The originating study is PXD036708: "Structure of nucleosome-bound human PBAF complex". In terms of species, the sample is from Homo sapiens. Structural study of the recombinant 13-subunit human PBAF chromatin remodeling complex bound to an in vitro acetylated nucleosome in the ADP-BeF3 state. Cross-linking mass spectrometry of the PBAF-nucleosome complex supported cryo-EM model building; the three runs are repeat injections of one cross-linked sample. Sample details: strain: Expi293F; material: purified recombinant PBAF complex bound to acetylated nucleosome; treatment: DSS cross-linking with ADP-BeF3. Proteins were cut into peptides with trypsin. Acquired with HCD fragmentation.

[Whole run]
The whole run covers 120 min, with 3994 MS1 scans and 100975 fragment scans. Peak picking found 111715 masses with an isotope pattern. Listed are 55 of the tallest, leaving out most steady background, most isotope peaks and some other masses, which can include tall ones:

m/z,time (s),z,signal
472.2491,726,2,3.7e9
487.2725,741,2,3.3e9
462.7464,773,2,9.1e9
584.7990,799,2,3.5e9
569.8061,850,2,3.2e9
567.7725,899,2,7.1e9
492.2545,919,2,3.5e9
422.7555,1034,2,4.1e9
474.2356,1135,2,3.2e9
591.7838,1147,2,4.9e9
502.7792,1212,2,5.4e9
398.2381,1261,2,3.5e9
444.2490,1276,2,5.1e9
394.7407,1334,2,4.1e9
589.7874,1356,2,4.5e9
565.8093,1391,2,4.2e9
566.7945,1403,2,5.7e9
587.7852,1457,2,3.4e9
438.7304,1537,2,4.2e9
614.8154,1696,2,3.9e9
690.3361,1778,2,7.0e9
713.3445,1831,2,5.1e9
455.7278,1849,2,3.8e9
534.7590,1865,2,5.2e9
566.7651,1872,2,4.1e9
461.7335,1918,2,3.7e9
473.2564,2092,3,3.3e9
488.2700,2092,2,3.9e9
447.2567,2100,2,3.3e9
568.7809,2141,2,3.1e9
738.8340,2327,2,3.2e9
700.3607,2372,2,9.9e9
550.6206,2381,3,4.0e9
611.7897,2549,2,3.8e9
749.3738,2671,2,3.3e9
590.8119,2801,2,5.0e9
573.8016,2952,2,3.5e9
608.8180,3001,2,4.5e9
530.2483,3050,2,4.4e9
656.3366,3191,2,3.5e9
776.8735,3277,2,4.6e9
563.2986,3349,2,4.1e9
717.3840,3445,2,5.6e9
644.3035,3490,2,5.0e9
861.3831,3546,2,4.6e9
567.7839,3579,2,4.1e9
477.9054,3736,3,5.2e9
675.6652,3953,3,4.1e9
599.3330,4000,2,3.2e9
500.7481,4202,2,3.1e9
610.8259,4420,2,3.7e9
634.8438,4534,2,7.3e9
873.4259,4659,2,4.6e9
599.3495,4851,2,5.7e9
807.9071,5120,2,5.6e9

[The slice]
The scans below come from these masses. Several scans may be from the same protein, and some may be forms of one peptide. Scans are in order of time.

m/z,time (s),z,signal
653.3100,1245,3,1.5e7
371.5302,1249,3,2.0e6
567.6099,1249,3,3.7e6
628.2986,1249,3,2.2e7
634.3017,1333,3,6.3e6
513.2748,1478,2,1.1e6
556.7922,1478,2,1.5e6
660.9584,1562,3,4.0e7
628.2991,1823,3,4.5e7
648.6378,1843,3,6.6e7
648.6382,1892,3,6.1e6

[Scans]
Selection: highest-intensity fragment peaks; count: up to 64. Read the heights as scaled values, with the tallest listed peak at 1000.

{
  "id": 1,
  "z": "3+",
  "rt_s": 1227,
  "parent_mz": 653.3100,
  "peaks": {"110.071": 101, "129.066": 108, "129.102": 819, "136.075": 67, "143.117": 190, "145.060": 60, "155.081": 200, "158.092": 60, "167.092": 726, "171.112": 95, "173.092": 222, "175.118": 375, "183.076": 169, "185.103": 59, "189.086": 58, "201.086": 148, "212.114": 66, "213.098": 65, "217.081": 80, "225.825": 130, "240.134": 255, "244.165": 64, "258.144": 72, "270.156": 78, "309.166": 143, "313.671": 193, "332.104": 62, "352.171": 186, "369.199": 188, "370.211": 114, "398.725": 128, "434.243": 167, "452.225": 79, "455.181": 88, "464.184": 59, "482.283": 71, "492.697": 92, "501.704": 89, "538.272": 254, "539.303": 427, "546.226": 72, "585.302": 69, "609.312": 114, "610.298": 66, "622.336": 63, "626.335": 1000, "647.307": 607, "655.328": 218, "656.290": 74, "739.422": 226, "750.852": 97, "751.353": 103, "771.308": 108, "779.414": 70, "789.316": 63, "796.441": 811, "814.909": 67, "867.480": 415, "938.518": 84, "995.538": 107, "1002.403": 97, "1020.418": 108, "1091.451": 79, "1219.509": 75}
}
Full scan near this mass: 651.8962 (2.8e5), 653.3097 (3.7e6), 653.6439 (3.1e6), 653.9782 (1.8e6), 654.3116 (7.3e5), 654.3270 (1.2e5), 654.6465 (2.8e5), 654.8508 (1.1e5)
Possible peptides: {"EAEKSEDSSGAAGLSGLH[+57.0215]R": "high"}
Peak annotations: 110.07 = immonium H | 129.07 = int. GA | 143.12 = int. GL-CO | 145.06 = int. SG | 158.09 = y1-NH3 | 171.11 = int. GL | 173.09 = a2 | 175.12 = y1 | 183.08 = b2-H2O | 185.10 = y2++ | 189.09 = int. SE-CO | 201.09 = b2 | 217.08 = int. SE | 240.13 = int. EK-H2O | 258.14 = int. EK | 270.16 = y4++ | 313.67 = y5++ | 352.17 = y2-NH3 | 369.20 = y2 | 370.21 = y6++ | 398.73 = y7++ | 434.24 = y8++ | 452.23 = int. SGLH[+57.0215] | 482.28 = y3 | 501.70 = b10-H2O++ | 539.30 = y4 | 546.23 = b11++ | 585.30 = y12++ | 609.31 = y5-NH3 | 610.30 = y18+++ | 626.34 = y5 | 647.31 = precursor-H2O+++ | 656.29 = b6-H2O | 739.42 = y6 | 750.85 = y15++ | 751.35 = y15++ isotope | 771.31 = b7-H2O | 779.41 = y7-NH3 | 789.32 = b7 | 796.44 = y7 | 814.91 = y16++ | 867.48 = y8 | 938.52 = y9 | 995.54 = y10 | 1002.40 = b10-H2O | 1020.42 = b10 | 1091.45 = b11 | 1219.51 = b13

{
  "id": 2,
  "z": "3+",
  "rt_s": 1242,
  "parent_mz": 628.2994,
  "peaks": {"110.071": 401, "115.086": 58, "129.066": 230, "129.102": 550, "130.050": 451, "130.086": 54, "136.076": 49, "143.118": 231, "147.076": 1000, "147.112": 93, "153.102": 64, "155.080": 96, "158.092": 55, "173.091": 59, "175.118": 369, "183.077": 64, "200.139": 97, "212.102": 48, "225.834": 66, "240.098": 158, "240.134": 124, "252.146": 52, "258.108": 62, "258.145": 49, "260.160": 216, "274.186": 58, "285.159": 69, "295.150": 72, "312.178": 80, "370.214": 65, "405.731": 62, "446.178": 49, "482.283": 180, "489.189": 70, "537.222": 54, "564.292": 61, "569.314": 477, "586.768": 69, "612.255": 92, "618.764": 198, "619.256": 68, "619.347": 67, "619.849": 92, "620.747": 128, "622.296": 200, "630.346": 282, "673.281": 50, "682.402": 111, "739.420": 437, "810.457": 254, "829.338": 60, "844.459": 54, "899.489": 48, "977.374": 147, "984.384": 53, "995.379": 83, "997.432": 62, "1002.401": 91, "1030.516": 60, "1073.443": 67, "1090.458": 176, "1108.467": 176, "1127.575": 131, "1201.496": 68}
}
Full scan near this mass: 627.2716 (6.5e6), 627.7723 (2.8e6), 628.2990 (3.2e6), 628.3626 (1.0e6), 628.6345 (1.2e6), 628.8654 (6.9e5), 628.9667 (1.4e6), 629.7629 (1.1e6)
Possible peptides: {"EAEKSED[-18.0106]SSGAAGLSGLHR": "very low", "EAEKS[-18.0106]EDSSGAAGLSGLHR": "very low", "EAEKSEDS[-18.0106]SGAAGLSGLHR": "very low", "EAEKSEDSS[-18.0106]GAAGLSGLHR": "very low"}
The site of the modification is ambiguous.
Peak annotations (best match): 110.07 = immonium H | 158.09 = y1-NH3 | 173.09 = a2 | 175.12 = y1 | 183.08 = b2-H2O | 240.13 = int. GLS-H2O | 258.15 = int. GLS | 285.16 = y5++ | 295.15 = y2-NH3 | 312.18 = y2 | 370.21 = y7++ | 405.73 = y8++ | 482.28 = y4 | 537.22 = b11++ | 569.31 = y5 | 622.30 = precursor-H2O+++ | 682.40 = y6 | 739.42 = y7 | 810.46 = y8 | 984.38 = b10-H2O | 1002.40 = b10 | 1073.44 = b11 | 1201.50 = b13

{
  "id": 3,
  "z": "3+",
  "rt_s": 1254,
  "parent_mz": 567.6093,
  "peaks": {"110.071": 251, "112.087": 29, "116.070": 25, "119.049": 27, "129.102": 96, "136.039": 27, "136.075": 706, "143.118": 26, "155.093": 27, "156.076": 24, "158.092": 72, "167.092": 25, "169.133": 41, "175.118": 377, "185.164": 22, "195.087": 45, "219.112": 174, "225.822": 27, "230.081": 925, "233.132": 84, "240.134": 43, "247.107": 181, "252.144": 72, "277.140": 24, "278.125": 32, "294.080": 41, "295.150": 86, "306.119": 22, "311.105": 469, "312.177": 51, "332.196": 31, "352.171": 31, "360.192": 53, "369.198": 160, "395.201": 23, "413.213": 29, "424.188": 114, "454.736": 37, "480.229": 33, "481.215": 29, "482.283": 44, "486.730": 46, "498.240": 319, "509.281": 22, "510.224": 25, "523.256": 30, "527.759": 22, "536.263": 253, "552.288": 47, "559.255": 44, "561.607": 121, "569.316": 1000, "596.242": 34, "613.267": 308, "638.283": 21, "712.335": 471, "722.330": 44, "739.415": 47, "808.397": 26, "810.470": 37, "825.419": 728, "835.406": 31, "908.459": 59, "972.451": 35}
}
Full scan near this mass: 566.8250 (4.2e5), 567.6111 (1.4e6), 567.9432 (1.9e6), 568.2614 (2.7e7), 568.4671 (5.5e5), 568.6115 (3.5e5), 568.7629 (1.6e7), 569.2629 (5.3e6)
Possible peptides: {"EKSEDSSGAAGLSGLHR": "very high"}
Peak annotations: 110.07 = immonium H | 112.09 = immonium R-NH3 | 158.09 = y1-NH3 | 175.12 = y1 | 233.13 = y4-NH3++ | 240.13 = b2-H2O | 295.15 = y2-NH3 | 312.18 = y2 | 395.20 = int. SGLH | 482.28 = y4 | 510.22 = b11++ | 552.29 = y5-NH3 | 561.61 = precursor-H2O+++ | 569.32 = y5 | 722.33 = y15++ | 739.42 = y7 | 810.47 = y8

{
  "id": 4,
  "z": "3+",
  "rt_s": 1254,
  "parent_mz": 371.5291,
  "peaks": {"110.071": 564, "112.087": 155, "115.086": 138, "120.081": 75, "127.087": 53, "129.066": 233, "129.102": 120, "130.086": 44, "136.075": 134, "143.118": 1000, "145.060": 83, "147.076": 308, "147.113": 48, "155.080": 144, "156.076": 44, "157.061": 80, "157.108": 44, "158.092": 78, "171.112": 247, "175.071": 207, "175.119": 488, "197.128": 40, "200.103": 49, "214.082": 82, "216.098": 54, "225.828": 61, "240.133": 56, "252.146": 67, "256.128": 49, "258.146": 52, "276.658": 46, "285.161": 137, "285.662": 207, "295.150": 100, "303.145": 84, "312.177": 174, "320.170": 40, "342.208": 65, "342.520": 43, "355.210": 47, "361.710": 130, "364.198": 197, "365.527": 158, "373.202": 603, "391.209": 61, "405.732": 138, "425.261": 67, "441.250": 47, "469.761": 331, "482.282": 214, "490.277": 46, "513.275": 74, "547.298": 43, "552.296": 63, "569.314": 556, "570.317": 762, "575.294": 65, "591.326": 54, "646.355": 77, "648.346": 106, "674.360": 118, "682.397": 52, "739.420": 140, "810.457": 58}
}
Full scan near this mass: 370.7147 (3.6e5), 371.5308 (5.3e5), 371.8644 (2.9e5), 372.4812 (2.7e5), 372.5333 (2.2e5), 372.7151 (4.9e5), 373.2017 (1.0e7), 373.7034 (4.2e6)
Relative to scan 3, this peptide measures about 588.24 Da lighter. The two peak together, so the shorter may have broken off the longer in the ion source. Shared peaks include that scan's y1, y2, y4, y5, y7 and y8.
Possible peptides: {"SSGAAGLSGLHR": "very high"}
Peak annotations: 110.07 = immonium H | 112.09 = immonium R-NH3 | 129.07 = int. GA | 143.12 = int. GL-CO | 145.06 = int. SG | 147.08 = a2 | 157.06 = b2-H2O | 157.11 = y1-H2O | 158.09 = y1-NH3 | 171.11 = int. GL | 175.07 = b2 | 175.12 = y1 | 200.10 = int. GAA | 214.08 = b3-H2O | 216.10 = int. SGA | 240.13 = int. GLS-H2O | 258.15 = int. GLS | 285.16 = y5++ | 295.15 = y2-NH3 | 312.18 = y2 | 342.52 = y11+++ | 365.53 = precursor-H2O+++ | 405.73 = y8++ | 425.26 = y3 | 441.25 = y9++ | 469.76 = y10++ | 482.28 = y4 | 513.28 = y11++ | 569.31 = y5 | 682.40 = y6 | 739.42 = y7 | 810.46 = y8

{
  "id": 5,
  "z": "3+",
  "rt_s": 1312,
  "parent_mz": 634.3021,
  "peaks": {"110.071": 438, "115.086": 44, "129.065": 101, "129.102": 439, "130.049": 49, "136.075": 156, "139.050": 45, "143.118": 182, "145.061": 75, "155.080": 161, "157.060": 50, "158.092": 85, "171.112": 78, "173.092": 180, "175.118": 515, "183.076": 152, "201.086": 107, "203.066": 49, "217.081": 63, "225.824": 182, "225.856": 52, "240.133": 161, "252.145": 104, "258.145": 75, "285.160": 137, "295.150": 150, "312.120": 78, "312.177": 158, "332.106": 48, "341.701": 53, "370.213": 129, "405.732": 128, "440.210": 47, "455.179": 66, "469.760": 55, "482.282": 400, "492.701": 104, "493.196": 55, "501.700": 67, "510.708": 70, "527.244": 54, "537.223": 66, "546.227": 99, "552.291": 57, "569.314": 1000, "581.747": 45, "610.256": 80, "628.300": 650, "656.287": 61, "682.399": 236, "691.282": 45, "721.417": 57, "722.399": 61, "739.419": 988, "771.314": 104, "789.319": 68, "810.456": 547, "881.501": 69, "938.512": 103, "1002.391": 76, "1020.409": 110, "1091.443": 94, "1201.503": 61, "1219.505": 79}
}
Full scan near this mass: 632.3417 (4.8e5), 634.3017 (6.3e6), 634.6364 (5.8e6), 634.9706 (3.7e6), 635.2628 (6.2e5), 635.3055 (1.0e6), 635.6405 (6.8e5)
Relative to scan 1, the neutral mass is about 57.02 Da lighter. Shared peaks include scan 1's b2, b7, b10, b11, b11++, b13 and y1. Moved by the same mass, divided by the ion's charge: that scan's y2 to 312.18, y4 to 482.28, y5 to 569.31, y5++ to 285.16, y6 to 682.40.
Possible peptides: {"EAEKSEDSSGAAGLSGLHR": "very high"}
Peak annotations: 110.07 = immonium H | 129.07 = int. GA | 143.12 = int. GL-CO | 145.06 = int. SG | 158.09 = y1-NH3 | 171.11 = int. GL | 173.09 = a2 | 175.12 = y1 | 183.08 = b2-H2O | 201.09 = b2 | 203.07 = int. DS | 217.08 = int. SE | 240.13 = int. EK-H2O | 258.15 = int. EK | 285.16 = y5++ | 295.15 = y2-NH3 | 312.12 = b3-H2O | 312.18 = y2 | 332.11 = int. SED | 341.70 = y6++ | 370.21 = y7++ | 405.73 = y8++ | 440.21 = b4-H2O | 469.76 = y10++ | 482.28 = y4 | 501.70 = b10-H2O++ | 510.71 = b10++ | 527.24 = b5-H2O | 537.22 = b11-H2O++ | 546.23 = b11++ | 552.29 = y5-NH3 | 569.31 = y5 | 581.75 = b12++ | 610.26 = b13++ | 628.30 = precursor-H2O+++ | 656.29 = b6-H2O | 682.40 = y6 | 722.40 = y7-NH3 | 739.42 = y7 | 771.31 = b7-H2O | 789.32 = b7 | 810.46 = y8 | 881.50 = y9 | 938.51 = y10 | 1002.39 = b10-H2O | 1020.41 = b10 | 1091.44 = b11 | 1201.50 = b13-H2O | 1219.51 = b13

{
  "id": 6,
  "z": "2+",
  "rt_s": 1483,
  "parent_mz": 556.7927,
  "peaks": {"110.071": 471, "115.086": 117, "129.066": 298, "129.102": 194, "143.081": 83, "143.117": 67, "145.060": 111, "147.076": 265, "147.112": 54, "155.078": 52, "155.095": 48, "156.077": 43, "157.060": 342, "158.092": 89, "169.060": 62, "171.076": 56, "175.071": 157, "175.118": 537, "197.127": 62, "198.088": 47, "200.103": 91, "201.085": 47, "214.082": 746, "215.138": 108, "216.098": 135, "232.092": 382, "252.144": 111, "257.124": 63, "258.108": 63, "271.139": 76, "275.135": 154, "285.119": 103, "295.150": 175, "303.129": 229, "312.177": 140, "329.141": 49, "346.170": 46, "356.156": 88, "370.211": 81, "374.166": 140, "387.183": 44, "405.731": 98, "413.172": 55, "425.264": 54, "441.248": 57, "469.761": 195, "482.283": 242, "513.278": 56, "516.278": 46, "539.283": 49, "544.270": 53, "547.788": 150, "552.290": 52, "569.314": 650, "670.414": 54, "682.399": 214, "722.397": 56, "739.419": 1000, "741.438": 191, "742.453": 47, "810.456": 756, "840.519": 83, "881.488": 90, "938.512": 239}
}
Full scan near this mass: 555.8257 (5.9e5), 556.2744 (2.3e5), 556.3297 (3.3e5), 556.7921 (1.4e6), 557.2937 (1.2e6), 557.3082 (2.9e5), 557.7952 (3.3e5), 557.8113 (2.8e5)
The same neutral mass as scan 4, in a different charge state, but 4 min later. Shared peaks include that scan's y5, y6, y7, y8, y8++, y9++, y10++ and y11++.
Possible peptides: {"SSGAAGLSGLHR": "very high"}
Peak annotations: 110.07 = immonium H | 115.09 = int. AA-CO | 129.07 = int. GA | 143.08 = int. AA | 145.06 = int. SG | 147.08 = a2 | 157.06 = b2-H2O | 158.09 = y1-NH3 | 175.07 = b2 | 175.12 = y1 | 198.09 = int. SGA-H2O | 200.10 = int. GAA | 214.08 = b3-H2O | 216.10 = int. SGA | 232.09 = b3 | 257.12 = int. GAAG | 275.14 = a4 | 285.12 = b4-H2O | 295.15 = y2-NH3 | 303.13 = b4 | 312.18 = y2 | 346.17 = a5 | 356.16 = b5-H2O | 370.21 = y7++ | 374.17 = b5 | 405.73 = y8++ | 425.26 = y3 | 441.25 = y9++ | 469.76 = y10++ | 482.28 = y4 | 513.28 = y11++ | 516.28 = a7 | 544.27 = b7 | 547.79 = precursor-H2O++ | 552.29 = y5-NH3 | 569.31 = y5 | 682.40 = y6 | 722.40 = y7-NH3 | 739.42 = y7 | 810.46 = y8 | 881.49 = y9 | 938.51 = y10

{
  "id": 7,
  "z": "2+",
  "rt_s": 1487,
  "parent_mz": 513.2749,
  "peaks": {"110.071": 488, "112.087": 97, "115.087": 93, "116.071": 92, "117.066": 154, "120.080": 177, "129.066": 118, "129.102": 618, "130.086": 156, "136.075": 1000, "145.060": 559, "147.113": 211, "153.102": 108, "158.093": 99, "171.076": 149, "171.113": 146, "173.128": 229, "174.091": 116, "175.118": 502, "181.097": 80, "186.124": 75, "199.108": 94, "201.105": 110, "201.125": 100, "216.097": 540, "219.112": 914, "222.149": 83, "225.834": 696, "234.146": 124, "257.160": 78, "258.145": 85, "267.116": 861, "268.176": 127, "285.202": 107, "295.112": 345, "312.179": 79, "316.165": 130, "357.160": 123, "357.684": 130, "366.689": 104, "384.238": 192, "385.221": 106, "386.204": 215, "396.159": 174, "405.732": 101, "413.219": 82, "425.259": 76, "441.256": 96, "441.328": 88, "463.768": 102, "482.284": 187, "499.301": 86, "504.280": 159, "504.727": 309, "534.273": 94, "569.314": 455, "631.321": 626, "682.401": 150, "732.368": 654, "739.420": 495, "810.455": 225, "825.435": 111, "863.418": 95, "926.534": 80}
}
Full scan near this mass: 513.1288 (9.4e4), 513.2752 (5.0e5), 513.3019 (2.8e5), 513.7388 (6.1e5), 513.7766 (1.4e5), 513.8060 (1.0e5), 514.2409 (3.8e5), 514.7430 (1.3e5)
Relative to scan 4, this peptide measures about 87.03 Da lighter. The peaks in common include scan 4's y2, y3, y4, y5, y6, y7, y8 and y8++.
Possible peptides: {"SGAAGLSGLHR": "very high"}
Peak annotations: 110.07 = immonium H | 112.09 = immonium R-NH3 | 117.07 = a2 | 145.06 = b2 | 158.09 = y1-NH3 | 175.12 = y1 | 216.10 = b3 | 258.15 = int. GLS | 312.18 = y2 | 405.73 = y8++ | 425.26 = y3 | 482.28 = y4 | 569.31 = y5 | 682.40 = y6 | 739.42 = y7 | 810.46 = y8

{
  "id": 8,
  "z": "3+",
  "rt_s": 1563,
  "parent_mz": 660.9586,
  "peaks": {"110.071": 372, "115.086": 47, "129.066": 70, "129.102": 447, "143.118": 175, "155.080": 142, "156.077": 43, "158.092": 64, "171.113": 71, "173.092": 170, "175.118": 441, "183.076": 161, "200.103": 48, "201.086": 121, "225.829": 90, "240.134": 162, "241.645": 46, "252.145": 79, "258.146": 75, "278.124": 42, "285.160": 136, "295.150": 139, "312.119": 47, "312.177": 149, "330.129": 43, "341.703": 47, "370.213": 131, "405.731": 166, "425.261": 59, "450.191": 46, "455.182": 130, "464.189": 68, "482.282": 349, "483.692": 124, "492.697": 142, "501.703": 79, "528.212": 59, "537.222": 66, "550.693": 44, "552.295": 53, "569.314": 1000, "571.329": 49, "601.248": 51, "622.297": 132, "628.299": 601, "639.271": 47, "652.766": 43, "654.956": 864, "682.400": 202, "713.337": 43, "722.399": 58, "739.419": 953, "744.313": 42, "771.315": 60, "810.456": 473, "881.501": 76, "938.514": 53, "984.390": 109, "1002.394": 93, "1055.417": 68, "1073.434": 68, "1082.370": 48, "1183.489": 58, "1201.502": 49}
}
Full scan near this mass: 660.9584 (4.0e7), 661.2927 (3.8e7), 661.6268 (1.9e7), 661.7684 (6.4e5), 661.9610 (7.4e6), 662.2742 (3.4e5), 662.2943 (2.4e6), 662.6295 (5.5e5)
Relative to scan 5, the neutral mass is about 79.97 Da heavier. Recurring here: that scan's y6, y6++, y7, y7++, y8, y8++, y9 and y10. Shifted by that mass, divided by the ion's charge: scan 5's b10++ to 550.69.
Possible peptides: {"EAEKS[+79.9663]EDSSGAAGLSGLHR": "low", "EAEKSEDS[+79.9663]SGAAGLSGLHR": "very low", "EAEKSEDSS[+79.9663]GAAGLSGLHR": "very low"}
The site of the modification is ambiguous.
Peak annotations (best match): 110.07 = immonium H | 129.07 = int. GA | 143.12 = int. GL-CO | 158.09 = y1-NH3 | 171.11 = int. GL | 173.09 = a2 | 175.12 = y1 | 183.08 = b2-H2O | 200.10 = int. GAA | 201.09 = b2 | 240.13 = int. EK-H2O | 241.65 = y4++ | 258.15 = int. EK | 285.16 = y5++ | 295.15 = y2-NH3 | 312.12 = b3-H2O | 312.18 = y2 | 330.13 = b3 | 341.70 = y6++ | 370.21 = y7++ | 405.73 = y8++ | 425.26 = y3 | 482.28 = y4 | 501.70 = b10-H3PO4++ | 537.22 = b11-H3PO4++ | 550.69 = b10++ | 569.31 = y5 | 601.25 = b13-H3PO4++ | 628.30 = precursor-H3PO4+++ | 654.96 = precursor-H2O+++ | 682.40 = y6 | 713.34 = y15-H3PO4++ | 722.40 = y7-NH3 | 739.42 = y7 | 771.32 = b7-H3PO4 | 810.46 = y8 | 881.50 = y9 | 938.51 = y10 | 1002.39 = b10-H3PO4 | 1073.43 = b11-H3PO4 | 1082.37 = b10-H2O | 1201.50 = b13-H3PO4

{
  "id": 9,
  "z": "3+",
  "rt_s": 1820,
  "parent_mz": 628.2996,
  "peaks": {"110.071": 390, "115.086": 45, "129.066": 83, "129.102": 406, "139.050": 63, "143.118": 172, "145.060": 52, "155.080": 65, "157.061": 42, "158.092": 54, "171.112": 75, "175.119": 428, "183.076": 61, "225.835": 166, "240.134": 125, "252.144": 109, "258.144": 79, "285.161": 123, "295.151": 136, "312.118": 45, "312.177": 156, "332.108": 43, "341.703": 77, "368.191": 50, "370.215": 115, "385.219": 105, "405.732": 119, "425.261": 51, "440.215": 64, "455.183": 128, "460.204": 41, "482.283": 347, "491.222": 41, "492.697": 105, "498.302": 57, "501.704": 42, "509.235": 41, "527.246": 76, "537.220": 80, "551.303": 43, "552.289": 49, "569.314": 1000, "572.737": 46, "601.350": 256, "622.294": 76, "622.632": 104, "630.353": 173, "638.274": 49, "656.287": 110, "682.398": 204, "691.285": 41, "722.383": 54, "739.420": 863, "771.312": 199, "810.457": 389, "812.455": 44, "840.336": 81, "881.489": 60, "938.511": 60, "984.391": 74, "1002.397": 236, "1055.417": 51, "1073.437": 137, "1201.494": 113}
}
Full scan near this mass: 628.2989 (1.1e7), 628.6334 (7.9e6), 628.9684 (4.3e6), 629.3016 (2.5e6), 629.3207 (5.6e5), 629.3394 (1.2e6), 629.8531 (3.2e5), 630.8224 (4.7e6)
Relative to scan 5, the neutral mass is about 18.01 Da lighter. Recurring here: that scan's y6, y6++, y7, y7++, y8, y8++, y9 and y10. Shifted by that mass, divided by the ion's charge: that scan's b2 to 183.08, b7 to 771.31, b10 to 1002.40, b10++ to 501.70, b11 to 1073.44.
Possible peptides: {"[-18.0106]-EAEKSEDSSGAAGLSGLHR": "moderate"}
Peak annotations: 110.07 = immonium H | 129.07 = int. GA | 143.12 = int. GL-CO | 145.06 = int. SG | 155.08 = a2 | 158.09 = y1-NH3 | 171.11 = int. GL | 175.12 = y1 | 183.08 = b2 | 240.13 = int. EK-H2O | 258.14 = int. EK | 285.16 = y5++ | 295.15 = y2-NH3 | 312.12 = b3 | 312.18 = y2 | 332.11 = int. SED | 341.70 = y6++ | 370.22 = y7++ | 405.73 = y8++ | 425.26 = y3 | 440.22 = b4 | 460.20 = int. KSED | 482.28 = y4 | 492.70 = b10-H2O++ | 501.70 = b10++ | 509.24 = b5-H2O | 527.25 = b5 | 537.22 = b11++ | 551.30 = y5-H2O | 552.29 = y5-NH3 | 569.31 = y5 | 572.74 = b12++ | 622.29 = precursor-H2O+++ | 622.63 = precursor-H2O+++ isotope | 638.27 = b6-H2O | 656.29 = b6 | 682.40 = y6 | 739.42 = y7 | 771.31 = b7 | 810.46 = y8 | 840.34 = b8-H2O | 881.49 = y9 | 938.51 = y10 | 984.39 = b10-H2O | 1002.40 = b10 | 1055.42 = b11-H2O | 1073.44 = b11 | 1201.49 = b13

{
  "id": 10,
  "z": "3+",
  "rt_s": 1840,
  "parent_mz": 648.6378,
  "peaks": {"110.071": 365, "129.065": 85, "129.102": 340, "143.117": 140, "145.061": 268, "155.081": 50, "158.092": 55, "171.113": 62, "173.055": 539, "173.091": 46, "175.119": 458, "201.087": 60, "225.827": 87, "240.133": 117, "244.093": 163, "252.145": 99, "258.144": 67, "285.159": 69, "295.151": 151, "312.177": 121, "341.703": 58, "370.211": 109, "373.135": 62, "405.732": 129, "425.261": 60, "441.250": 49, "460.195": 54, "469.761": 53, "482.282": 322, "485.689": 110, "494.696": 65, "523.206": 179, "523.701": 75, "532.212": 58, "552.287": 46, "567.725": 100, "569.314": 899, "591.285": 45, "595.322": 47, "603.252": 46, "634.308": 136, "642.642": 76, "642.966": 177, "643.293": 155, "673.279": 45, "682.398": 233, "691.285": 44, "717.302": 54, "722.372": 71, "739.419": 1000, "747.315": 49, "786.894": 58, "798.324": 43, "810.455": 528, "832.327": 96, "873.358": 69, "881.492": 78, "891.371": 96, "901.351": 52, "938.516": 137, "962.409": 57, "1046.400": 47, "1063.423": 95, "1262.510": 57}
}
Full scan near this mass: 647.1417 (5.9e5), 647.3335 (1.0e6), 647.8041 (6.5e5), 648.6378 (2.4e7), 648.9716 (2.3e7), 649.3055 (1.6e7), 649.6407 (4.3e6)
Against scan 5, this peptide measures about 43.01 Da heavier. Recurring here: scan 5's y6++, y7, y7++, y8, y8++, y9, y10 and y10++. Moved by the same mass, divided by the ion's charge: that scan's b2 to 244.09, b7 to 832.33, b10 to 1063.42, b10++ to 532.21, b11++ to 567.73.
Possible peptides: {"[+43.0058]-EAEKSEDSSGAAGLSGLHR": "high"}
Peak annotations: 110.07 = immonium H | 129.07 = int. GA | 143.12 = int. GL-CO | 145.06 = a1 | 158.09 = y1-NH3 | 171.11 = int. GL | 173.06 = b1 | 173.09 = int. AE-CO | 175.12 = y1 | 201.09 = int. AE | 240.13 = int. EK-H2O | 244.09 = b2 | 258.14 = int. EK | 285.16 = y5++ | 295.15 = y2-NH3 | 312.18 = y2 | 341.70 = y6++ | 370.21 = y7++ | 373.14 = b3 | 405.73 = y8++ | 425.26 = y3 | 441.25 = y9++ | 469.76 = y10++ | 482.28 = y4 | 494.70 = b9-H2O++ | 523.21 = b10-H2O++ | 523.70 = b10-NH3++ | 532.21 = b10++ | 552.29 = y5-NH3 | 567.73 = b11++ | 569.31 = y5 | 591.29 = y18+++ | 603.25 = b12++ | 642.97 = precursor-NH3+++ | 682.40 = y6 | 717.30 = b6 | 739.42 = y7 | 810.46 = y8 | 832.33 = b7 | 881.49 = y9 | 901.35 = b8-H2O | 938.52 = y10 | 1063.42 = b10 | 1262.51 = b13

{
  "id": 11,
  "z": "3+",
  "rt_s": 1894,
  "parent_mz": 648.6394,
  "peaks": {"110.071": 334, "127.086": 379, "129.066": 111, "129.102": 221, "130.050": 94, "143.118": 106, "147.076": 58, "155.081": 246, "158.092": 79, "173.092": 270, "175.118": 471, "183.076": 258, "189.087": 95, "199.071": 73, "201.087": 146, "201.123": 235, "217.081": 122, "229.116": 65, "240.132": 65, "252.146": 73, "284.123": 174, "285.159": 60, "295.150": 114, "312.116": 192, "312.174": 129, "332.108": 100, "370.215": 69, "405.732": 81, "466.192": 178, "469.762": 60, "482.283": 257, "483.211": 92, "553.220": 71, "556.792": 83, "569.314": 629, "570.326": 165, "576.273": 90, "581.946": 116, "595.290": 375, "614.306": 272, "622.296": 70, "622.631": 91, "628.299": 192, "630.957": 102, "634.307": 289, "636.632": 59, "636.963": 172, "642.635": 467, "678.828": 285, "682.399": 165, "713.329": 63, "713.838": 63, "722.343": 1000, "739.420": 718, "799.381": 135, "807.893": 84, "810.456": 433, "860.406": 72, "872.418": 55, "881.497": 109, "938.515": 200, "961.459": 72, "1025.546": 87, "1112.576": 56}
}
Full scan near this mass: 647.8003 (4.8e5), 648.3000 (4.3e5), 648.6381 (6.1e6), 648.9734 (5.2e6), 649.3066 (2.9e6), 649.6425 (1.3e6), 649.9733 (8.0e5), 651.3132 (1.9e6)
Same precursor as scan 10. A modification may sit on another residue here, which would move the fragments between the two sites. The peaks in common include that scan's y6, y7, y7++, y8, y8++, y9, y10 and y10++.
Possible peptides: {"EAEK[+43.0058]SEDSSGAAGLSGLHR": "high"}
Peak annotations: 110.07 = immonium H | 129.07 = int. GA | 158.09 = y1-NH3 | 173.09 = a2 | 175.12 = y1 | 183.08 = b2-H2O | 189.09 = int. SE-CO | 199.07 = int. SE-H2O | 201.09 = b2 | 201.12 = int. LS | 217.08 = int. SE | 285.16 = y5++ | 295.15 = y2-NH3 | 312.12 = b3-H2O | 312.17 = y2 | 332.11 = int. SED | 370.22 = y7++ | 405.73 = y8++ | 469.76 = y10++ | 482.28 = y4 | 556.79 = y12++ | 569.31 = y5 | 581.95 = y17+++ | 614.31 = y13++ | 642.64 = precursor-H2O+++ | 678.83 = y14++ | 682.40 = y6 | 722.34 = y15++ | 739.42 = y7 | 799.38 = y16-NH3++ | 807.89 = y16++ | 810.46 = y8 | 872.42 = y17++ | 881.50 = y9 | 938.52 = y10 | 1025.55 = y11 | 1112.58 = y12

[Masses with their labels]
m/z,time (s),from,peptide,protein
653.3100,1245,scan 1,EAEKSEDSSGAAGLSGLH[+57.0215]R,PBRM1
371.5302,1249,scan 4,SSGAAGLSGLHR,PBRM1
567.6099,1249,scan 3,EKSEDSSGAAGLSGLHR,PBRM1
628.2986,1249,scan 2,EAEKSED[-18.0106]SSGAAGLSGLHR (only a guess),"PBRM1, if the peptide is right"
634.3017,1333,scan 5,EAEKSEDSSGAAGLSGLHR,PBRM1
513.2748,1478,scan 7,SGAAGLSGLHR,PBRM1
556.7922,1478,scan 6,SSGAAGLSGLHR,PBRM1
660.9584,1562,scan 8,EAEKS[+79.9663]EDSSGAAGLSGLHR (site uncertain),PBRM1
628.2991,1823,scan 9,[-18.0106]-EAEKSEDSSGAAGLSGLHR (uncertain),"PBRM1, if the peptide is right"
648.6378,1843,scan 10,[+43.0058]-EAEKSEDSSGAAGLSGLHR,PBRM1
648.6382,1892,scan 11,EAEK[+43.0058]SEDSSGAAGLSGLHR,PBRM1

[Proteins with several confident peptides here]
- Scans 1, 3, 4, 5, 6, 7, 8, 10 and 11: 4 peptides of Protein polybromo-1 (PBRM1, Q86U86). These scans cover residues 927-945 of its 1689 residues. Scans 2 and 9 may belong here too.